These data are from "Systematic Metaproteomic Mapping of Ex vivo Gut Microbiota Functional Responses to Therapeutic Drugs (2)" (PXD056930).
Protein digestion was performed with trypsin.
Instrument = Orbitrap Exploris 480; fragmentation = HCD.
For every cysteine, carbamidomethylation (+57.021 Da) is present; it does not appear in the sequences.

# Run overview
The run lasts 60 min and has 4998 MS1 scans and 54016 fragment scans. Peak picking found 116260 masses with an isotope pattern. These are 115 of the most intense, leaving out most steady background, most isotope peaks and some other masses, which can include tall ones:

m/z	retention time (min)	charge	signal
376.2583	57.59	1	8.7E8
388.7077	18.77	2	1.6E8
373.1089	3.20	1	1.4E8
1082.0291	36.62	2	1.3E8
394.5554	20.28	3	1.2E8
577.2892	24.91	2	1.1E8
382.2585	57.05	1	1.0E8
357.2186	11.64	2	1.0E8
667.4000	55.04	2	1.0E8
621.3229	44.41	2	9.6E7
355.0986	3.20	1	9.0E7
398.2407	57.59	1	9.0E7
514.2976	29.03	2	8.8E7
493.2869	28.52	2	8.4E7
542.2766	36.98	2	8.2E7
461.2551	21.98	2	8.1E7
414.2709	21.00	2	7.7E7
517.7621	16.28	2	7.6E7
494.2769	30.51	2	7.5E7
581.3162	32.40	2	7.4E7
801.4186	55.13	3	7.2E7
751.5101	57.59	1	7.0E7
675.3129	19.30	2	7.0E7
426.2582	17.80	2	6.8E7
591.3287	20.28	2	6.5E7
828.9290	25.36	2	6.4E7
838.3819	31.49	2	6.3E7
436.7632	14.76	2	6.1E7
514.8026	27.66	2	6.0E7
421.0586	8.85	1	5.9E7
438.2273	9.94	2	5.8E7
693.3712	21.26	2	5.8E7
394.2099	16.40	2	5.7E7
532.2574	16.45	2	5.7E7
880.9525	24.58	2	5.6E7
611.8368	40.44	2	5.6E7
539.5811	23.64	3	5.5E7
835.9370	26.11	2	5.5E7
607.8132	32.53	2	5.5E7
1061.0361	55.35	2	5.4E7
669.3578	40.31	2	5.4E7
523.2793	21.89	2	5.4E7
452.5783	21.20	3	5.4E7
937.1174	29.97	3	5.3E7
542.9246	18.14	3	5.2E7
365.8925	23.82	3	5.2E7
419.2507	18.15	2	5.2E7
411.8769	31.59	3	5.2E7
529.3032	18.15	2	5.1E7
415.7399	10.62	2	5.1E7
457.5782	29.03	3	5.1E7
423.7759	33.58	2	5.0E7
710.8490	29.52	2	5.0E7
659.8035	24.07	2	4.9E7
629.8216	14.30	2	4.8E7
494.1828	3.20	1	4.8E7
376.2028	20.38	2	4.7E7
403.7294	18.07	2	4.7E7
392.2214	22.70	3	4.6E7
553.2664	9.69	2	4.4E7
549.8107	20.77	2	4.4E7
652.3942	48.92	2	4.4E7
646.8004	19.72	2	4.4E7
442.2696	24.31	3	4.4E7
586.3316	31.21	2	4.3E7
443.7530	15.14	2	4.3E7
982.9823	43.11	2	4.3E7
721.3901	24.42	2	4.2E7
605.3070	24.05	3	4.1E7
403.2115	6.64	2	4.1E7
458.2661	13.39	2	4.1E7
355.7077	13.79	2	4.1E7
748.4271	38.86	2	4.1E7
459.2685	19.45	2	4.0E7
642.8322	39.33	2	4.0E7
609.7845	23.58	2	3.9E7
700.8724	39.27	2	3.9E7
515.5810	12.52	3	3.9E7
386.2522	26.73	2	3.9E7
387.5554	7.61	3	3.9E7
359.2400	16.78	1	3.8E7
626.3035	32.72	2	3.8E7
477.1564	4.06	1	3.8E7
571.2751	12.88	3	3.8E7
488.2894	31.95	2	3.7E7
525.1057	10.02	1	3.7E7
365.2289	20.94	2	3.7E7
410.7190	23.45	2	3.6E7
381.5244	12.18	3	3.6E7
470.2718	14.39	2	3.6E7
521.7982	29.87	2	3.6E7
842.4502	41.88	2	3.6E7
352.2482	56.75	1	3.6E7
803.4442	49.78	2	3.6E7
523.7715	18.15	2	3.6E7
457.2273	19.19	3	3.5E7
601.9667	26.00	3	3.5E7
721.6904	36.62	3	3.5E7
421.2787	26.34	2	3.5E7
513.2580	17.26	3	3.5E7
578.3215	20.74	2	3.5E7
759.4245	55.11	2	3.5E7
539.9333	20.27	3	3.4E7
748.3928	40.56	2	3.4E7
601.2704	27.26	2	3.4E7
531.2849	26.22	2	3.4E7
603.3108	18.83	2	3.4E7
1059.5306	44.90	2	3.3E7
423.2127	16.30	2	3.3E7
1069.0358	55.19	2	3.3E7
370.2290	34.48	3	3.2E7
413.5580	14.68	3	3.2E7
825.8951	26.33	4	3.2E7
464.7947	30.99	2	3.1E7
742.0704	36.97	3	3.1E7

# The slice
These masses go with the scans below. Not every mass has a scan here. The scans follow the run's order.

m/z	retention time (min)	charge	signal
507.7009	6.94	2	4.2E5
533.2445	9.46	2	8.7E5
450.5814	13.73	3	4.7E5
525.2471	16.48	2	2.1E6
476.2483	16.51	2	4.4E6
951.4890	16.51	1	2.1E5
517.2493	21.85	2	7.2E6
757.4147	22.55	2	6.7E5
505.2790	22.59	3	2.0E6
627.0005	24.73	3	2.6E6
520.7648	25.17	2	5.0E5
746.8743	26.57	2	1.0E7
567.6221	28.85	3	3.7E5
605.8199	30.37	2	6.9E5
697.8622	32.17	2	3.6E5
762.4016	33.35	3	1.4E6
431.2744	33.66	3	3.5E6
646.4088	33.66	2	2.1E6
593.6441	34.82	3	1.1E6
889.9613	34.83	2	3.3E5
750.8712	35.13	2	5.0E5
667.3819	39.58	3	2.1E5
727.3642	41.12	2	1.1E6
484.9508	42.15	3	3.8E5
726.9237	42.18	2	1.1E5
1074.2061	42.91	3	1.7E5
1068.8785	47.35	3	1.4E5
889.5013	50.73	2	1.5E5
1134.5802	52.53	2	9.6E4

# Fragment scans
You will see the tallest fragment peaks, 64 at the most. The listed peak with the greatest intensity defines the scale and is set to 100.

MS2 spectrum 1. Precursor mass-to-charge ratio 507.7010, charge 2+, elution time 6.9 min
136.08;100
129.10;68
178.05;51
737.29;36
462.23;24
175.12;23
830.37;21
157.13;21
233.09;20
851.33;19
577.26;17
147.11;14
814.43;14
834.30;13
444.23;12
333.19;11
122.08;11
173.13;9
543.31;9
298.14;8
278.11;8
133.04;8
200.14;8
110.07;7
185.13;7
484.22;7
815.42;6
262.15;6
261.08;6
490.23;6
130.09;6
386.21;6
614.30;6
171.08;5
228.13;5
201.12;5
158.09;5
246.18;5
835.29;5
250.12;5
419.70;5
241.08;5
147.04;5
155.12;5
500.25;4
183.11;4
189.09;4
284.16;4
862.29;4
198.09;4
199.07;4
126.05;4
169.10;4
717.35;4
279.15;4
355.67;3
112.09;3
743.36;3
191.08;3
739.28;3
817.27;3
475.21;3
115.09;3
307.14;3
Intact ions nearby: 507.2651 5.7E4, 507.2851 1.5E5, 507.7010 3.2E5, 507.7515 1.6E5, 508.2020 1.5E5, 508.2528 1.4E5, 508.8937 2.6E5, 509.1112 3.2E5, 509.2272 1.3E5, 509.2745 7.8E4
Best candidate: YNCDEASR
Confidence: 0.99
Close rivals: -
Annotated peaks: imm. Y = 136.08; y6 = 737.29; y4 = 462.23; y1 = 175.12; y7 = 851.33; y5 = 577.26; y7-NH3 = 834.30; y3 = 333.19; b2 = 278.11; imm. C(cam) = 133.04; y2 = 262.15; b2-NH3 = 261.08; y1-NH3 = 158.09; a2 = 250.12; imm. R-NH3 = 112.09

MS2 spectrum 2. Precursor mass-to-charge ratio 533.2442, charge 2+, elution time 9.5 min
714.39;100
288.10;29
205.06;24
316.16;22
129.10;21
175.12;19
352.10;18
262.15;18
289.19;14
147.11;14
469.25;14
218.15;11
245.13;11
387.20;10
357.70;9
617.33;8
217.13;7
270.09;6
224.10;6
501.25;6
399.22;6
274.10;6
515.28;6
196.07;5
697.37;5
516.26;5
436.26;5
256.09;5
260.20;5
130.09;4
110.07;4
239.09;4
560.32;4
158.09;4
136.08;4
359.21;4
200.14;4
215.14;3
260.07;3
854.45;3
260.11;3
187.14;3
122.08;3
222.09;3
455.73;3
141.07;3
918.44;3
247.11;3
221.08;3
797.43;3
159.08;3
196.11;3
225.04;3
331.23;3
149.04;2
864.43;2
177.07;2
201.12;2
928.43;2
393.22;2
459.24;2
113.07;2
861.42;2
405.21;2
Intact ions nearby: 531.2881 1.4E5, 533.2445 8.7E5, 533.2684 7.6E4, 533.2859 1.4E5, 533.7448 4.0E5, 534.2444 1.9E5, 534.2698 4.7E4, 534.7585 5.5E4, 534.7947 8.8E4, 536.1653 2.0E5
Best candidate: M[+15.9949]GM[+15.9949]PGGNTIR
Confidence: 0.99
Close rivals: -
Annotated peaks: y7 = 714.39; b3-CH4SO = 288.10; b2 = 205.06; y1 = 175.12; b3 = 352.10; y7++ = 357.70; y6 = 617.33; parent-CH4SO++ = 501.25; y7-NH3 = 697.37; y5 = 560.32; y1-NH3 = 158.09; b2-CH4SO = 141.07; y9 = 918.44; y8-CH4SO = 797.43; a2 = 177.07; y8 = 861.42

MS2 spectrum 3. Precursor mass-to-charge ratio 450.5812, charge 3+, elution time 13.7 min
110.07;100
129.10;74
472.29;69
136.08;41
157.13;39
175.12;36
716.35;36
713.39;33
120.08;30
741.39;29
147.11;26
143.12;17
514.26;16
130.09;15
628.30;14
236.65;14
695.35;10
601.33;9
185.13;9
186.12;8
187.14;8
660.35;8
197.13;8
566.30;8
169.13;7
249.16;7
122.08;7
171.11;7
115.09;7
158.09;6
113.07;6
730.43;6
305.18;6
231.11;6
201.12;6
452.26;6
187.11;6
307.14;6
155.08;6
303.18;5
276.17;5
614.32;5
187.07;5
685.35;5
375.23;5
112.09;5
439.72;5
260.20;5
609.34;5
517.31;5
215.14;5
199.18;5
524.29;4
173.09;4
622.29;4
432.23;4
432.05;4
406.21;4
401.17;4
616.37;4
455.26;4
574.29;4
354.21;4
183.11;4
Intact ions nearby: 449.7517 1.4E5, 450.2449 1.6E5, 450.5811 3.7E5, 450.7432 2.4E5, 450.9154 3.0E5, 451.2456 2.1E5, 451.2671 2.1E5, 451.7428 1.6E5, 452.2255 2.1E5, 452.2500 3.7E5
Best candidate: RIEN[+0.9840]GGLHPVTR
Confidence: 0.50
Close rivals: RLEN[+0.9840]GGLHPVTR (0.50)
Annotated peaks under the best match: imm. H = 110.07; y4 = 472.29; y1 = 175.12; b7 = 741.39; b4 = 514.26; b6 = 628.30; y4++ = 236.65; y1-NH3 = 158.09; y5++ = 305.18; y2 = 276.17; y3 = 375.23; imm. R-NH3 = 112.09; b8++ = 439.72; y5 = 609.34; y4-NH3 = 455.26

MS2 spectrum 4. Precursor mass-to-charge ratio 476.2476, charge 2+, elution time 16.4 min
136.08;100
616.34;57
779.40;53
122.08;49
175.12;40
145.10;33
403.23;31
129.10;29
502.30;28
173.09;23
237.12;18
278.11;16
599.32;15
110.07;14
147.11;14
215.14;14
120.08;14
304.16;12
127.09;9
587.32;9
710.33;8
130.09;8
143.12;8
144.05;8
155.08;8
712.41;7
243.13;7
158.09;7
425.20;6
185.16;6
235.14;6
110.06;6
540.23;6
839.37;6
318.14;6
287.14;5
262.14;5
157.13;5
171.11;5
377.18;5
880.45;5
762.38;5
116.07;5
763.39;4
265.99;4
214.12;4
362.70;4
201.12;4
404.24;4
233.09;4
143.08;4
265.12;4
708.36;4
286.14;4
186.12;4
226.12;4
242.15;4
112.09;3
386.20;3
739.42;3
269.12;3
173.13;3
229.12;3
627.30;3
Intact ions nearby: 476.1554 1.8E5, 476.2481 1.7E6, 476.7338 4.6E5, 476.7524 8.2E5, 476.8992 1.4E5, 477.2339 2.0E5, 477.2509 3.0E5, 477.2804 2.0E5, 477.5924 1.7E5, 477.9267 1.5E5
Best candidate: ATYNVVER
Confidence: 0.99
Close rivals: -
Annotated peaks: imm. Y = 136.08; y5 = 616.34; y6 = 779.40; y1 = 175.12; a2 = 145.10; y3 = 403.23; y4 = 502.30; b2 = 173.09; int(TY-CO) = 237.12; int(YN) = 278.11; y5-NH3 = 599.32; y2 = 304.16; b2-H2O = 155.08; y1-NH3 = 158.09; b3-H2O = 318.14; y2-NH3 = 287.14; int(YNV) = 377.18; y7 = 880.45; y6-NH3 = 762.38; int(NV) = 214.12; int(VE-CO) = 201.12; int(TY) = 265.12; int(NV-CO) = 186.12; imm. R-NH3 = 112.09; y3-NH3 = 386.20; int(VE) = 229.12

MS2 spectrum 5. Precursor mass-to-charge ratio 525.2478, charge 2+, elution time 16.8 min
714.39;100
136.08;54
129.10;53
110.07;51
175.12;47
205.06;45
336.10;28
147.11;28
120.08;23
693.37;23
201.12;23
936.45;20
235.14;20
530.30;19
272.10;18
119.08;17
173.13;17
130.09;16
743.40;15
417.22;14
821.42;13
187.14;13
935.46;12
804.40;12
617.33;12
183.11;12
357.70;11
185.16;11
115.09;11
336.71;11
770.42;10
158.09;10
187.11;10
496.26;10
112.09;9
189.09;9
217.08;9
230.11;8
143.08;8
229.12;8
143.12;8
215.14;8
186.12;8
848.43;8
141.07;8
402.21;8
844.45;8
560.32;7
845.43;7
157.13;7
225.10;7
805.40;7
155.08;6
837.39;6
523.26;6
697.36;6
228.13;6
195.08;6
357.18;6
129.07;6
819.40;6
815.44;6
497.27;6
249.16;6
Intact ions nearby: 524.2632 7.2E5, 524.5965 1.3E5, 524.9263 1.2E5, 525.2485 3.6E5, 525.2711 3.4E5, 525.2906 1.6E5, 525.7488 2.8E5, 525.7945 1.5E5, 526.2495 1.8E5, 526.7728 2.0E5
Relative to scan 2, the neutral mass is about 15.99 Da lighter. The peaks in common include scan 2's b2, y1, y5, y6, y7 and y7++. Moved by the same mass: scan 2's b3 to 336.10, y8 to 845.43.
Best candidate: M[+15.9949]GMPGGNTIR
Confidence: 0.98
Close rivals: -
Annotated peaks: y7 = 714.39; y1 = 175.12; b2 = 205.06; b3 = 336.10; b3-CH4SO = 272.10; y6 = 617.33; y7++ = 357.70; y1-NH3 = 158.09; imm. R-NH3 = 112.09; b2-CH4SO = 141.07; y5 = 560.32; y8 = 845.43; y7-NH3 = 697.36

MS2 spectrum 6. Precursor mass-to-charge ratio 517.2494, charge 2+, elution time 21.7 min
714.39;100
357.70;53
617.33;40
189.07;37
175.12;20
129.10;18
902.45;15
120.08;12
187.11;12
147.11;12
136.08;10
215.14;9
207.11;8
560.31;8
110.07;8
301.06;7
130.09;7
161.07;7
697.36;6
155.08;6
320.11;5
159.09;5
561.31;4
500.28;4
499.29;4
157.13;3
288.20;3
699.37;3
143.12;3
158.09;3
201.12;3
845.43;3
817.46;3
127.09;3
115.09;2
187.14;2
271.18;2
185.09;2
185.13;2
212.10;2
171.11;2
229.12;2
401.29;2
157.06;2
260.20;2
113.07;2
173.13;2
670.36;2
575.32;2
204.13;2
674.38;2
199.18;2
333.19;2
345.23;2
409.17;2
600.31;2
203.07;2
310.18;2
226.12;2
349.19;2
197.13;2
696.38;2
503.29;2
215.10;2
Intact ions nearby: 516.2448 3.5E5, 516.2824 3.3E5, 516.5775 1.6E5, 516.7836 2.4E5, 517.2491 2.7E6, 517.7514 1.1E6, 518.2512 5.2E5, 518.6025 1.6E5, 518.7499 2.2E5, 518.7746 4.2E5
Compared with scan 5, this peptide measures about 16.00 Da lighter. Shared peaks include scan 5's y1, y5, y6, y7, y7++ and y8. Moved by the same mass: scan 5's b2 to 189.07, b3 to 320.11.
Best candidate: MGMPGGNTIR
Confidence: 0.99
Close rivals: -
Annotated peaks: y7 = 714.39; y7++ = 357.70; y6 = 617.33; b2 = 189.07; y1 = 175.12; y9 = 902.45; int(TI) = 215.14; y5 = 560.31; a2 = 161.07; y7-NH3 = 697.36; int(PG) = 155.08; b3 = 320.11; y2 = 288.20; y1-NH3 = 158.09; y8 = 845.43; int(PG-CO) = 127.09; y2-NH3 = 271.18; int(PGG) = 212.10; y6-NH3 = 600.31; y7-NH3++ = 349.19; int(TI-H2O) = 197.13; y7-H2O = 696.38; y4 = 503.29

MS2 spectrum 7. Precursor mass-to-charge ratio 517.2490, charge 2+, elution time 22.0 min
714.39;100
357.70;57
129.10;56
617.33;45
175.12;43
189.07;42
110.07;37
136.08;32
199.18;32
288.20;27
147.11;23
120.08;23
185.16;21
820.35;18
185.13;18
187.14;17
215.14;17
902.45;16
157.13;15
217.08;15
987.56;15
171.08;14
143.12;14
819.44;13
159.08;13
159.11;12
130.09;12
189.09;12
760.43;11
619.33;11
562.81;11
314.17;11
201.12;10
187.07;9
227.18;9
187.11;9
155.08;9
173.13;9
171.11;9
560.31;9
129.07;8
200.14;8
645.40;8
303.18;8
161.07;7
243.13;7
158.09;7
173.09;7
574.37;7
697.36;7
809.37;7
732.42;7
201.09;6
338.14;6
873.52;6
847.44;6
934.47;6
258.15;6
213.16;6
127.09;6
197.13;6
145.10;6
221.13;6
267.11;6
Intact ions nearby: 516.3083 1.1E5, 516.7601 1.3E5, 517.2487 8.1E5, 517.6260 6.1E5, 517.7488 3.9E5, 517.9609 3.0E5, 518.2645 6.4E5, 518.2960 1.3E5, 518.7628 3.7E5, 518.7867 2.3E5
The same precursor as scan 6 and at about the same time. Shared peaks include scan 6's b2, y1, y2, y5, y6, y7, y7++ and y9.
Best candidate: MGMPGGNTIR
Confidence: 0.99
Close rivals: -
Annotated peaks: y7 = 714.39; y7++ = 357.70; y6 = 617.33; y1 = 175.12; b2 = 189.07; y2 = 288.20; y9 = 902.45; y5 = 560.31; a2 = 161.07; y1-NH3 = 158.09; y7-NH3 = 697.36

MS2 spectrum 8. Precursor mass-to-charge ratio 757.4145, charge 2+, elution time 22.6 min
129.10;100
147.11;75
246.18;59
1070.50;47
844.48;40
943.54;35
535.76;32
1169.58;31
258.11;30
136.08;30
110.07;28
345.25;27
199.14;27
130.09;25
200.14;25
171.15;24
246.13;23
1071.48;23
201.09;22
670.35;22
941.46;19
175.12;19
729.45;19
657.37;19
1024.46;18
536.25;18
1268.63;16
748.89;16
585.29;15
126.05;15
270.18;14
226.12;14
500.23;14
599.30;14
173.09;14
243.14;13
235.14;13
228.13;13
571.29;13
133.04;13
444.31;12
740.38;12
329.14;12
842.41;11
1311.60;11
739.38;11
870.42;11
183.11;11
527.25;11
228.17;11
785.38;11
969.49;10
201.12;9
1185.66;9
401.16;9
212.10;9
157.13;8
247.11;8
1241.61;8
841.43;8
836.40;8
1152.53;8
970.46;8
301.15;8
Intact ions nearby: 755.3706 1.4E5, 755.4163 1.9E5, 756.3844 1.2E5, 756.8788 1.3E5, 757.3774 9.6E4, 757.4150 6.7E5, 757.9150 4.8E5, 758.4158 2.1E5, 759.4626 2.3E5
Best candidate: AEGANKVDGAEVIIK
Confidence: 0.99
Close rivals: -
Annotated peaks: y1-H2O = 129.10; y1 = 147.11; y8 = 844.48; y9 = 943.54; b3 = 258.11; y1-NH3 = 130.09; b2 = 201.09; b7 = 670.35; y7 = 729.45; y13++ = 657.37; b11-H2O = 1024.46; parent-NH3++ = 748.89; a2 = 173.09; b6 = 571.29; b4 = 329.14; b9 = 842.41; b8 = 785.38; y11 = 1185.66; a4 = 301.15

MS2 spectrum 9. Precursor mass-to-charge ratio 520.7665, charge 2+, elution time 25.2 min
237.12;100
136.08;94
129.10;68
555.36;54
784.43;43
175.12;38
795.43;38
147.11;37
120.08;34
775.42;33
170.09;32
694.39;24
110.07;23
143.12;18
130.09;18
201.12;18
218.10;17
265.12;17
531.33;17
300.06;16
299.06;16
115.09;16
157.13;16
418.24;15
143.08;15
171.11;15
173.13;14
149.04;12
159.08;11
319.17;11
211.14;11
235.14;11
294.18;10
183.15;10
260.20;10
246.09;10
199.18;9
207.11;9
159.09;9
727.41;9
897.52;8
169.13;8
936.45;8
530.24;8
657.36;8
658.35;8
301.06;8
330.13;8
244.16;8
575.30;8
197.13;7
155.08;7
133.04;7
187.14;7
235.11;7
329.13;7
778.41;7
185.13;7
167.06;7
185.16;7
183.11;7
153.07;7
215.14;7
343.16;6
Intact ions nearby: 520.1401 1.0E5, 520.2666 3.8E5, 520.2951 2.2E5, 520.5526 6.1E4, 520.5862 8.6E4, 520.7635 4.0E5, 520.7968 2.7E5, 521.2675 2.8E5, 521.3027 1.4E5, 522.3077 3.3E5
Best candidate: NMTYLVGSR
Confidence: 0.99
Close rivals: -
Annotated peaks: imm. Y = 136.08; y1 = 175.12; y7 = 795.43; y6 = 694.39; a2 = 218.10; y5 = 531.33; y4 = 418.24; y3 = 319.17; b2 = 246.09; b3-H2O = 329.13; y7-NH3 = 778.41

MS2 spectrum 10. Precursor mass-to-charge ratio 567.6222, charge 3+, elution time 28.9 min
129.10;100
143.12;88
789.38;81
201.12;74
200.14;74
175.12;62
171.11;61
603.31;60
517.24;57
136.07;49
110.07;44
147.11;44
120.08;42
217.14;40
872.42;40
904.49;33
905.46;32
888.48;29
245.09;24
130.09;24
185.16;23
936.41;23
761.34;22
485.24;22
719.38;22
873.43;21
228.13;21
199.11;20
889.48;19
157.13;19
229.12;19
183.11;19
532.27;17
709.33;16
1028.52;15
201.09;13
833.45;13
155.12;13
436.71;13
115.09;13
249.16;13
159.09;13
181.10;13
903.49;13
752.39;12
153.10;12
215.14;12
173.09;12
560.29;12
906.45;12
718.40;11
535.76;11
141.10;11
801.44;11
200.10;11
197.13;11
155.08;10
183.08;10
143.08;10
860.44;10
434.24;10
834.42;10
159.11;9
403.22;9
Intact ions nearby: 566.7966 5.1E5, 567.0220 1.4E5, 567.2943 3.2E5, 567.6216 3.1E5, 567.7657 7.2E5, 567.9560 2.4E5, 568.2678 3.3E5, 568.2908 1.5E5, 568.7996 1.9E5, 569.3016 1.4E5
Best candidate: GILGIEDNKPDCIEK
Confidence: 0.90
Close rivals: -
Annotated peaks: y1-H2O = 129.10; a2 = 143.12; b2 = 171.11; y1 = 147.11; y7-NH3 = 872.42; y1-NH3 = 130.09; y6 = 761.34; y12++ = 709.33; y7-NH3++ = 436.71; b2-H2O = 153.10

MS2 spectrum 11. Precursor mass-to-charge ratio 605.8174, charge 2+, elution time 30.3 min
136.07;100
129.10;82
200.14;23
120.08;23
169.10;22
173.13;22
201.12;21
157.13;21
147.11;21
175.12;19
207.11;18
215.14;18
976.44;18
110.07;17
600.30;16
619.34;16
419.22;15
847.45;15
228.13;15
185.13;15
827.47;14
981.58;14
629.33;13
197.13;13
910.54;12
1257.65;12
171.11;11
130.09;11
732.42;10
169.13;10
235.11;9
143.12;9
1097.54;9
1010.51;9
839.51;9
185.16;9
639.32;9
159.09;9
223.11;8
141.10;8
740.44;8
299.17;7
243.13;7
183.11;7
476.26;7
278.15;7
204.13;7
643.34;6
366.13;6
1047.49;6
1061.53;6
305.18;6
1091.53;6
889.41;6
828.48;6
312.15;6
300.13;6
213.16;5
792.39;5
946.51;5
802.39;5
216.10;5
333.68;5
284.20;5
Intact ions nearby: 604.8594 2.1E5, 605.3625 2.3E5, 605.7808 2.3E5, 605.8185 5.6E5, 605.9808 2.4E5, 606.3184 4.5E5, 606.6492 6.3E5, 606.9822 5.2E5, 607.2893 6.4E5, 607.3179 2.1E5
Best candidate: LSYDLSINTGK
Confidence: 0.99
Close rivals: -
Annotated peaks: imm. Y = 136.07; y1-H2O = 129.10; a2 = 173.13; b2 = 201.12; y1 = 147.11; y6 = 619.34; y4 = 419.22; y8 = 847.45; y1-NH3 = 130.09; y7 = 732.42; y10 = 1097.54; y9 = 1010.51; b2-H2O = 183.11; y2 = 204.13; int(SYD) = 366.13; b10-NH3 = 1047.49; y3 = 305.18
Likely interfering peptide: KMPAMPVDAFKPQAER (3+), giving y1 = 175.12; y5 = 600.30; y8 = 946.51; y9 = 1061.53; y11 = 1257.65

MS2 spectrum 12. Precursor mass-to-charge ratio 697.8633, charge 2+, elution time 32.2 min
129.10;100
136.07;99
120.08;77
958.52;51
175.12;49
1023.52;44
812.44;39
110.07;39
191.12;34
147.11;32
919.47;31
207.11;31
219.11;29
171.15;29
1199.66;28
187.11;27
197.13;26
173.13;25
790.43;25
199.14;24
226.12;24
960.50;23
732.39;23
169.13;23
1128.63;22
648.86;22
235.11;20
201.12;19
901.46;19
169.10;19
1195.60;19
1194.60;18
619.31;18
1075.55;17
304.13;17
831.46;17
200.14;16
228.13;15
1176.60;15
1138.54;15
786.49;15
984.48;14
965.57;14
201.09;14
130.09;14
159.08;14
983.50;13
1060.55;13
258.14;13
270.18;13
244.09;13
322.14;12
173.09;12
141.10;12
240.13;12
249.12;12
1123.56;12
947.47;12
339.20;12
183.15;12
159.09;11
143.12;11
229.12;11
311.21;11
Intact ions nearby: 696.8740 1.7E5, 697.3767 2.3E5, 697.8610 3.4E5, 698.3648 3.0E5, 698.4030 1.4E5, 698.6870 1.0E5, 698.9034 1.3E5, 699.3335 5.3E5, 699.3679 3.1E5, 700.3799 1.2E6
Best candidate: KQDPDTLFFQR
Confidence: 0.70
Close rivals: -
Annotated peaks: imm. F = 120.08; y1 = 175.12; y8 = 1023.52; y9 = 1138.54; b2-NH3 = 240.13

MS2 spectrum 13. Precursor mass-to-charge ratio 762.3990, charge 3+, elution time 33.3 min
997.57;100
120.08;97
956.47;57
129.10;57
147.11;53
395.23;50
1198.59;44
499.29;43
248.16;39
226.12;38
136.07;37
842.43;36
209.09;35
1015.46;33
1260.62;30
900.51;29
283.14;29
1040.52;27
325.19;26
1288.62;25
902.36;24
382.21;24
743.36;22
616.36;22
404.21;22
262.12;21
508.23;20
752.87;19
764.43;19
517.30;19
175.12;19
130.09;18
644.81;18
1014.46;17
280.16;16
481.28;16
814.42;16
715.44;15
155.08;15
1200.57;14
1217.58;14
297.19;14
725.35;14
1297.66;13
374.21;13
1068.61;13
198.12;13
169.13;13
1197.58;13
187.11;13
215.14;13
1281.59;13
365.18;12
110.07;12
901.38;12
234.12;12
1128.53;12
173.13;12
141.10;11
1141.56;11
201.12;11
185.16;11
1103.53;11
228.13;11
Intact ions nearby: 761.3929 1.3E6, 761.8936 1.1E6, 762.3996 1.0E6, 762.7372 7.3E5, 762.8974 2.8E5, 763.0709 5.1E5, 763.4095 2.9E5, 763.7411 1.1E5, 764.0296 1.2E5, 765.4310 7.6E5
Best candidate: ETGRVEAVNFNAPGQVVIAGEK
Confidence: 0.99
Close rivals: -
Annotated peaks: y10 = 997.57; imm. F = 120.08; b9 = 956.47; y1-H2O = 129.10; y1 = 147.11; y10++ = 499.29; int(APG) = 226.12; b8 = 842.43; a12 = 1260.62; y9 = 900.51; int(NAP) = 283.14; b12 = 1288.62; int(PGQV) = 382.21; b7 = 743.36; y6 = 616.36; y4 = 404.21; int(NF) = 262.12; y5 = 517.30; y1-NH3 = 130.09; b12++ = 644.81; int(PGQVV) = 481.28; y7 = 715.44; int(PG) = 155.08; b11-NH3 = 1200.57; b11 = 1217.58; b7-H2O = 725.35; y11 = 1068.61; int(NF-CO) = 234.12; b10 = 1103.53; int(QV) = 228.13

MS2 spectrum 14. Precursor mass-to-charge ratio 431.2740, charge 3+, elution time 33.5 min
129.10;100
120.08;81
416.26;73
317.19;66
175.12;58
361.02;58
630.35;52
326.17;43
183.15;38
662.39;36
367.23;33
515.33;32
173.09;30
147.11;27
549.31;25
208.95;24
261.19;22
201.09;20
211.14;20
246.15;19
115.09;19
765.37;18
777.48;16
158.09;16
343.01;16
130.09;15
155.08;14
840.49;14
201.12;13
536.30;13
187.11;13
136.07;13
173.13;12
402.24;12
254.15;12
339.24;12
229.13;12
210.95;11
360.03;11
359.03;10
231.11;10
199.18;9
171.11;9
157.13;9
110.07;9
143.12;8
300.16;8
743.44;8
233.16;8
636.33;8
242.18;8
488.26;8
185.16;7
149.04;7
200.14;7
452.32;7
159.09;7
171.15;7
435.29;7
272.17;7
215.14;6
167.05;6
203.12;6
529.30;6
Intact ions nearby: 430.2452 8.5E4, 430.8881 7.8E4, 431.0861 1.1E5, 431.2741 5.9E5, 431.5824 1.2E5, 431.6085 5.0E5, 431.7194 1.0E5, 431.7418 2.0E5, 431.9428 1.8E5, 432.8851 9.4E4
Best candidate: IKPLPLDVVAAR
Confidence: 0.98
Close rivals: -
Annotated peaks: y4 = 416.26; y3 = 317.19; y1 = 175.12; y6 = 630.35; int(PLD) = 326.17; y5 = 515.33; y2 = 246.15; b7 = 777.48; y1-NH3 = 158.09; y8 = 840.49; int(PLPLD) = 536.30; b3 = 339.24; y2-NH3 = 229.13; y3-NH3 = 300.16; y7 = 743.44; b2 = 242.18; b4 = 452.32; b4-NH3 = 435.29

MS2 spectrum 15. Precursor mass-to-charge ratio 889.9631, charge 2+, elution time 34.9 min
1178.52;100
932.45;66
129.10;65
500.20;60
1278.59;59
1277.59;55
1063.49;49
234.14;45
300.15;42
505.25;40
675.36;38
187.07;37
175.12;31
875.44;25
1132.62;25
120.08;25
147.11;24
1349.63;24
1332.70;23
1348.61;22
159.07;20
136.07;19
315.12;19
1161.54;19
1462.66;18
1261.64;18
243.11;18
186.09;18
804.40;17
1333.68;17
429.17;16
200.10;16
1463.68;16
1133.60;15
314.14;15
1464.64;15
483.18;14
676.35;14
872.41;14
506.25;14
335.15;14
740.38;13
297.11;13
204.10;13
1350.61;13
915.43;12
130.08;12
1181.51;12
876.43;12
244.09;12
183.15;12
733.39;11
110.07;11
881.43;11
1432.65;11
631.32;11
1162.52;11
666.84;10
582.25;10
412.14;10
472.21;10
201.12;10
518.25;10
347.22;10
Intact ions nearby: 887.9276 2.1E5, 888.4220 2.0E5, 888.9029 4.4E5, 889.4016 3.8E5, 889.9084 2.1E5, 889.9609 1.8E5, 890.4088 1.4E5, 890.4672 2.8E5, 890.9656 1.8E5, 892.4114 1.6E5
Best candidate: ADIFAEGDKVDVTAISK
Confidence: 0.99
Close rivals: -
Annotated peaks: y1-H2O = 129.10; y2 = 234.14; b3 = 300.15; b2 = 187.07; y11 = 1132.62; imm. F = 120.08; y1 = 147.11; y13 = 1332.70; a2 = 159.07; b11 = 1161.54; y14++ = 740.38; y1-NH3 = 130.08; b5 = 518.25; y3 = 347.22

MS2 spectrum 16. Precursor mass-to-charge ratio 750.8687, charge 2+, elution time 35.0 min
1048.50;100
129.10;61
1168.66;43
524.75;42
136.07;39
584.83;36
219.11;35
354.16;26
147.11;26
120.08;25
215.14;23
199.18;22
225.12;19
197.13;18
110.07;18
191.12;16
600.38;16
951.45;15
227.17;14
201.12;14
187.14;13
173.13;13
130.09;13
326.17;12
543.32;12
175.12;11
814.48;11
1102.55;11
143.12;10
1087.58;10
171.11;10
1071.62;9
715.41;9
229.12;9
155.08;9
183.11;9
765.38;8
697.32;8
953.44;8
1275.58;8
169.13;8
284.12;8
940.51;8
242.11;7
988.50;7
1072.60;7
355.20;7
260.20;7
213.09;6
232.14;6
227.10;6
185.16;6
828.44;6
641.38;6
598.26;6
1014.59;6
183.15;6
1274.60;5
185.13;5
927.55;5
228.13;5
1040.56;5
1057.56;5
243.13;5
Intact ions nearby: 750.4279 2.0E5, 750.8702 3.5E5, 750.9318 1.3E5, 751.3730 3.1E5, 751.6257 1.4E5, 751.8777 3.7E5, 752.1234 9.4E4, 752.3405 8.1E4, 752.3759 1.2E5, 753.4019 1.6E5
Best candidate: [-17.0265]-QLEVPGEEEFKGR
Confidence: 0.99
Close rivals: -
Annotated peaks: y9 = 1048.50; y9++ = 524.75; b3 = 354.16; imm. F = 120.08; b2 = 225.12; a2 = 197.13; y8 = 951.45; a3 = 326.17; y1 = 175.12; y6 = 765.38; int(PGE) = 284.12; y2 = 232.14

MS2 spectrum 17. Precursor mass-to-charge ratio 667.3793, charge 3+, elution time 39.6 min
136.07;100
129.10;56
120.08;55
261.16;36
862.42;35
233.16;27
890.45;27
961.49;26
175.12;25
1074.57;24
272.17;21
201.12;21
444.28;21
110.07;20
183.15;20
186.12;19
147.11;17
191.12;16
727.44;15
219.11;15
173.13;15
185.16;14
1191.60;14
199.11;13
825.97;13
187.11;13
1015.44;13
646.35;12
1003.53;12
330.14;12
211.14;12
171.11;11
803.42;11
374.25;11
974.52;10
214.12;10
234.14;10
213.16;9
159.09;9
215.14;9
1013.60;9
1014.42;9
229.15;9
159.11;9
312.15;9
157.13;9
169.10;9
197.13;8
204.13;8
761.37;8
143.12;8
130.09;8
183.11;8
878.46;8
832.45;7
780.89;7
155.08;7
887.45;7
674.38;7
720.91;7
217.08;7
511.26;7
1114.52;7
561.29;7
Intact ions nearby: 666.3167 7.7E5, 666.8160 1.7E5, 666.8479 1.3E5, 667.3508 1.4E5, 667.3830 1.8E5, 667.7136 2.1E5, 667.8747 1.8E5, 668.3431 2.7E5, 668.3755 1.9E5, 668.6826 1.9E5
Best candidate: VSYPIYHIENIVKPISK
Confidence: 0.90
Close rivals: -
Annotated peaks: imm. Y = 136.07; y1-H2O = 129.10; y4 = 444.28; imm. H = 110.07; y1 = 147.11; y14++ = 825.97; b2 = 187.11; y2 = 234.14; a2 = 159.11; b2-H2O = 169.10; y1-NH3 = 130.09; y12++ = 720.91; int(PIYH) = 511.26

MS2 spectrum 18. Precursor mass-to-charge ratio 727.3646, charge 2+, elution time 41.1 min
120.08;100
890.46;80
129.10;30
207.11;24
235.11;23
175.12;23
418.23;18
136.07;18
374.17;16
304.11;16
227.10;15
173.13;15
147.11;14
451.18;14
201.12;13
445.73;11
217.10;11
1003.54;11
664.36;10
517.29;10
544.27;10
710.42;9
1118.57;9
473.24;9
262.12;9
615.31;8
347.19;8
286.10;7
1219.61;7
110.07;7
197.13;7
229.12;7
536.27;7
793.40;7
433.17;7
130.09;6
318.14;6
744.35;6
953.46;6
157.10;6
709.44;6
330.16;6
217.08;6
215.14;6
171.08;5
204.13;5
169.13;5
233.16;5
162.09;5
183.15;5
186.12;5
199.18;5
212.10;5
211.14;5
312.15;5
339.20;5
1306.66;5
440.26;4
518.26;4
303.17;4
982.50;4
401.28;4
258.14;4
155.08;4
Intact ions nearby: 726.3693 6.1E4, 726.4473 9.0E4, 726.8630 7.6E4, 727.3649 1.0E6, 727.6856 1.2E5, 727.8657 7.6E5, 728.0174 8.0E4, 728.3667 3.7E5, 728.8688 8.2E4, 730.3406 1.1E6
Best candidate: FSTDLPEFVAAEK
Confidence: 0.99
Close rivals: -
Annotated peaks: imm. F = 120.08; y8 = 890.46; y1-H2O = 129.10; a2 = 207.11; b2 = 235.11; y4 = 418.23; int(PEF) = 374.17; int(STD) = 304.11; int(PE) = 227.10; y1 = 147.11; b4 = 451.18; int(DL-CO) = 201.12; y8++ = 445.73; b2-H2O = 217.10; y9 = 1003.54; y6 = 664.36; y5 = 517.29; int(PEFVA) = 544.27; y10 = 1118.57; int(PEFV) = 473.24; int(PEFVAA) = 615.31; y3 = 347.19; int(STD-H2O) = 286.10; y11 = 1219.61; int(DL) = 229.12; y7 = 793.40; b4-H2O = 433.17; y1-NH3 = 130.09; b3-H2O = 318.14; y3-NH3 = 330.16; int(TD) = 217.08; int(LP-CO) = 183.15; int(LP) = 211.14; y2-H2O = 258.14

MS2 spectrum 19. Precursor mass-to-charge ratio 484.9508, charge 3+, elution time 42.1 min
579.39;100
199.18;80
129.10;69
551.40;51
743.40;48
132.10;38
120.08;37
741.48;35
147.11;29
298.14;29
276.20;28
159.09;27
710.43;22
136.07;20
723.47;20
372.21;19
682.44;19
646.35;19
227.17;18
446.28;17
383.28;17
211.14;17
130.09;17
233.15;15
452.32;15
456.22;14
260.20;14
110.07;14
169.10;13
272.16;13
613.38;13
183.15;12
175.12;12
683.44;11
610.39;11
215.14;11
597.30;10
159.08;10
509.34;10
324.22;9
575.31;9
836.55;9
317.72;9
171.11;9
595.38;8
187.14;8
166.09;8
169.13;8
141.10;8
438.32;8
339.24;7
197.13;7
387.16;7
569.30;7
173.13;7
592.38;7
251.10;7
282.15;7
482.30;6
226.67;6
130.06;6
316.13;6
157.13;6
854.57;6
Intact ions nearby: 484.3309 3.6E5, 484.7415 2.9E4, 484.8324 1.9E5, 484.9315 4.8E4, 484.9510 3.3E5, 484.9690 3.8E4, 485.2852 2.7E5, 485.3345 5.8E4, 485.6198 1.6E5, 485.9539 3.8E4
Best candidate: IIRPVMPAEWLK
Confidence: 0.99
Close rivals: -
Annotated peaks: b5 = 579.39; a2 = 199.18; y1-H2O = 129.10; a5 = 551.40; y6 = 743.40; y1 = 147.11; int(PAE) = 298.14; imm. W = 159.09; b6 = 710.43; y6++ = 372.21; y5 = 646.35; b2 = 227.17; y3 = 446.28; b3 = 383.28; y1-NH3 = 130.09; y2 = 260.20; int(PAEWL) = 597.30; y4 = 575.31; int(AEW) = 387.16

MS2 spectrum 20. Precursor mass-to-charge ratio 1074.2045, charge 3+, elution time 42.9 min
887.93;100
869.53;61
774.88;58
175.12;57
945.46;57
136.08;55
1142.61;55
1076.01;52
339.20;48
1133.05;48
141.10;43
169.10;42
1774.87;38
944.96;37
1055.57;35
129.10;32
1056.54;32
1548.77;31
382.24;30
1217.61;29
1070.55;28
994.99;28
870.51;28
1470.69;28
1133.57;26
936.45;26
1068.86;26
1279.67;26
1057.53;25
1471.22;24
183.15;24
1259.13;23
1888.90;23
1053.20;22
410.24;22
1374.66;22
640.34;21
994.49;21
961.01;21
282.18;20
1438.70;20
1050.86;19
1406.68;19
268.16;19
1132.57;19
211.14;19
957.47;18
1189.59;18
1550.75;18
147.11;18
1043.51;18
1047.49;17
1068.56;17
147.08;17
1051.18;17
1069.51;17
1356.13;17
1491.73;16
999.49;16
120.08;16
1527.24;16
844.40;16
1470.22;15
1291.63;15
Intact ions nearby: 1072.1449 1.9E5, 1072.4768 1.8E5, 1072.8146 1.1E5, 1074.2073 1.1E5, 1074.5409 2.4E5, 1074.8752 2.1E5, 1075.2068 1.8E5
Best candidate: APLGATEM[+15.9949]GLIYVNPEGPDHSGEPLSAAAAIR
Confidence: 0.99
Close rivals: -
Annotated peaks: y18++ = 887.93; y9 = 869.53; y16++ = 774.88; y1 = 175.12; y19++ 13C = 945.46; imm. Y = 136.08; y12 = 1142.61; y21++ = 1076.01; b4 = 339.20; a2 = 141.10; b2 = 169.10; y18 = 1774.87; y19++ = 944.96; y11 = 1055.57; y16 = 1548.77; a5 = 382.24; y24++ = 1217.61; b11 = 1070.55; y20++ 13C = 994.99; y19-NH3++ = 936.45; y13 = 1279.67; int(PL-CO) = 183.15; y19 = 1888.90; b5 = 410.24; b7 = 640.34; y20++ = 994.49; b3 = 282.18; int(PLG) = 268.16; y22++ = 1132.57; int(PL) = 211.14; b10 = 957.47; y15 = 1491.73; b9 = 844.40; y29++ = 1470.22

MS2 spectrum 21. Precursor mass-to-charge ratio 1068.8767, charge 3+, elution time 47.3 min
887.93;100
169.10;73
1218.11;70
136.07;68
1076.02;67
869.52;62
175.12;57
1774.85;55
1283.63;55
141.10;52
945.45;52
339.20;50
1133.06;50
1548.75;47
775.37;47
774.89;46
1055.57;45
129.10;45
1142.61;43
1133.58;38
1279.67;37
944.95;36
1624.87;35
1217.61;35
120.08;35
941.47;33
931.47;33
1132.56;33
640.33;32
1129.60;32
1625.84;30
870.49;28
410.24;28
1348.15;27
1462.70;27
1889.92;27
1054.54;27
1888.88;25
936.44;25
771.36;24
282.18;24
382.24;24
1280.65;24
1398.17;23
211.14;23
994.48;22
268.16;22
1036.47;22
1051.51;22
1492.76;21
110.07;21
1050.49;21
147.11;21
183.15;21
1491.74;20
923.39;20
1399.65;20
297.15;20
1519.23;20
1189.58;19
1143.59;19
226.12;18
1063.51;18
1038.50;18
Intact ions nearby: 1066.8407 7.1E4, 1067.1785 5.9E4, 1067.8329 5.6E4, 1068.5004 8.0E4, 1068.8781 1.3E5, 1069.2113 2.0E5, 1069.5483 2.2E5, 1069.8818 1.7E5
Compared with scan 20, this peptide measures about 15.98 Da lighter. The peaks in common include that scan's y16++, y18, y18++, y19, y19++, y20++, y21++ and y22++. Shifted by that mass: scan 20's b10 to 941.47.
Best candidate: APLGATEMGLIYVNPEGPDHSGEPLSAAAAIR
Confidence: 0.99
Close rivals: -
Annotated peaks: y18++ = 887.93; b2 = 169.10; imm. Y = 136.07; y21++ = 1076.02; y9 = 869.52; y1 = 175.12; y18 = 1774.85; a2 = 141.10; y19++ 13C = 945.45; b4 = 339.20; y22++ 13C = 1133.06; y16 = 1548.75; y16++ = 774.89; y11 = 1055.57; y12 = 1142.61; y13 = 1279.67; y19++ = 944.95; b12 = 1217.61; b10 = 941.47; y22++ = 1132.56; b7 = 640.33; b5 = 410.24; b11 = 1054.54; y19 = 1888.88; y19-NH3++ = 936.44; b8 = 771.36; b3 = 282.18; a5 = 382.24; y27++ = 1398.17; int(PL) = 211.14; y20++ = 994.48; int(PLG) = 268.16; imm. H = 110.07; int(PL-CO) = 183.15; y15 = 1491.74

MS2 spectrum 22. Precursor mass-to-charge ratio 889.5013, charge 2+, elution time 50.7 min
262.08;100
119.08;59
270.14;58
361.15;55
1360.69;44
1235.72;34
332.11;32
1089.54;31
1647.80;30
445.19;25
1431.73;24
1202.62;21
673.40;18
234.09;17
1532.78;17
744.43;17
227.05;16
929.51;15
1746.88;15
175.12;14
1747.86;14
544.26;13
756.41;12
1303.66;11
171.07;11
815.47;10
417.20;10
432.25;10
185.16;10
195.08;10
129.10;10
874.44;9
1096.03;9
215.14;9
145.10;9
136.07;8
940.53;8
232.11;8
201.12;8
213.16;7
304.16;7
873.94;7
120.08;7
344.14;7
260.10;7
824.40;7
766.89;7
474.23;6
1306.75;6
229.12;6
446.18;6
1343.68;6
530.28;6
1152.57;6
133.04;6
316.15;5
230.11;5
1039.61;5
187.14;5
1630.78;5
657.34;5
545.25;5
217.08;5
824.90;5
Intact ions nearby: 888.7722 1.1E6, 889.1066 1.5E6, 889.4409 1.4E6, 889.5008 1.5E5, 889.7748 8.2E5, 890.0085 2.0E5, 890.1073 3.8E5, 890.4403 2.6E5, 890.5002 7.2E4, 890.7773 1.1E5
Best candidate: LTGAEAPVVALPAWLNR
Confidence: 0.90
Close rivals: -
Annotated peaks: y11 = 1235.72; y1 = 175.12; y6 = 756.41; b2 = 215.14; y8 = 940.53; y12 = 1306.75; y9 = 1039.61; a2 = 187.14
Likely interfering peptide: TCVITDDIVDTAGTLCNAAGALKER (3+), giving b2 = 262.08; y2 = 304.16; b3 = 361.15; y3 = 432.25; b4 = 474.23; y6 = 673.40; y7 = 744.43; y8 = 815.47; y9 = 929.51; y10 = 1089.54; y11 = 1202.62; y12 = 1303.66; y13 = 1360.69; y14 = 1431.73; y15 = 1532.78; y16 = 1647.80; y17 = 1746.88

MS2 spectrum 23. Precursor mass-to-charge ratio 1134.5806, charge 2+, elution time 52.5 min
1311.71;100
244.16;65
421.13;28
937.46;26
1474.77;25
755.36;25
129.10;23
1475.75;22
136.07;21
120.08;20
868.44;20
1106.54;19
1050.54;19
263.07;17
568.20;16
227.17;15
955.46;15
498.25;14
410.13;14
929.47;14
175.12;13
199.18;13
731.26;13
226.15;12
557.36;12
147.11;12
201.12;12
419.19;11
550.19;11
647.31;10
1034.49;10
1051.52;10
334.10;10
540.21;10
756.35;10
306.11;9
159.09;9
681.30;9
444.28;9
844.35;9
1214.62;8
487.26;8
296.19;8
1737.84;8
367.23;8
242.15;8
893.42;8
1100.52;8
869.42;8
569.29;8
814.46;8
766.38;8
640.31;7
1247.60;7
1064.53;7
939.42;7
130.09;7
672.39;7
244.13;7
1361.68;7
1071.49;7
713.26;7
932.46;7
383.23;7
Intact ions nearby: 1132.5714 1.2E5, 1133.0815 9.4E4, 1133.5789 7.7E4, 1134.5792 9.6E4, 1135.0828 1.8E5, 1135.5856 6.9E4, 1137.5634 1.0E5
Best candidate: LISAM[+15.9949]DFYPTALDAADISIPK
Confidence: 0.99
Close rivals: -
Annotated peaks: y13 = 1311.71; y2 = 244.16; int(SAM[+15.9949]D) = 421.13; y14 = 1474.77; y1-H2O = 129.10; imm. Y = 136.07; imm. F = 120.08; b2 = 227.17; int(PTALD) = 498.25; int(M[+15.9949]DF) = 410.13; a2 = 199.18; y2-H2O = 226.15; y5 = 557.36; y1 = 147.11; int(ISAM[+15.9949]) = 419.19; b6 = 647.31; int(AM[+15.9949]D) = 334.10; int(SAM[+15.9949]) = 306.11; y4 = 444.28; b3-H2O = 296.19; b4-H2O = 367.23; int(PTALDA) = 569.29; y8 = 814.46; b8-H2O = 939.42; y1-NH3 = 130.09; y6 = 672.39; int(PTAL) = 383.23

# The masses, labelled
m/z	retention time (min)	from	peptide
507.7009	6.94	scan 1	YNCDEASR
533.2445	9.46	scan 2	M[+15.9949]GM[+15.9949]PGGNTIR
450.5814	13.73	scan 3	RIEN[+0.9840]GGLHPVTR (I or L uncertain)
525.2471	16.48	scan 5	M[+15.9949]GMPGGNTIR
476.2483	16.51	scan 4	ATYNVVER
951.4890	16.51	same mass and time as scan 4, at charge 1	ATYNVVER
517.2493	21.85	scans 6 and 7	MGMPGGNTIR
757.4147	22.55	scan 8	AEGANKVDGAEVIIK
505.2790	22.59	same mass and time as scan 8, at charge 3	AEGANKVDGAEVIIK
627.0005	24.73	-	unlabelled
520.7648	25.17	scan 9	NMTYLVGSR
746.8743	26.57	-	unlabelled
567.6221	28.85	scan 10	GILGIEDNKPDCIEK
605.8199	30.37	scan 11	LSYDLSINTGK
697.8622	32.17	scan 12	KQDPDTLFFQR (uncertain)
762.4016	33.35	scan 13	ETGRVEAVNFNAPGQVVIAGEK
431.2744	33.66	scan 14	IKPLPLDVVAAR
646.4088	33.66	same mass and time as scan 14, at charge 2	IKPLPLDVVAAR
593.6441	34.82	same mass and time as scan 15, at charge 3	ADIFAEGDKVDVTAISK
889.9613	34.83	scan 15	ADIFAEGDKVDVTAISK
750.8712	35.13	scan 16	[-17.0265]-QLEVPGEEEFKGR
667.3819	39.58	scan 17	VSYPIYHIENIVKPISK
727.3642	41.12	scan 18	FSTDLPEFVAAEK
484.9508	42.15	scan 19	IIRPVMPAEWLK
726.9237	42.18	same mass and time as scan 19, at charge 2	IIRPVMPAEWLK
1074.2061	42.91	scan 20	APLGATEM[+15.9949]GLIYVNPEGPDHSGEPLSAAAAIR
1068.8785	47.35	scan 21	APLGATEMGLIYVNPEGPDHSGEPLSAAAAIR
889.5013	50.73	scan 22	LTGAEAPVVALPAWLNR
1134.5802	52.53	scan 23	LISAM[+15.9949]DFYPTALDAADISIPK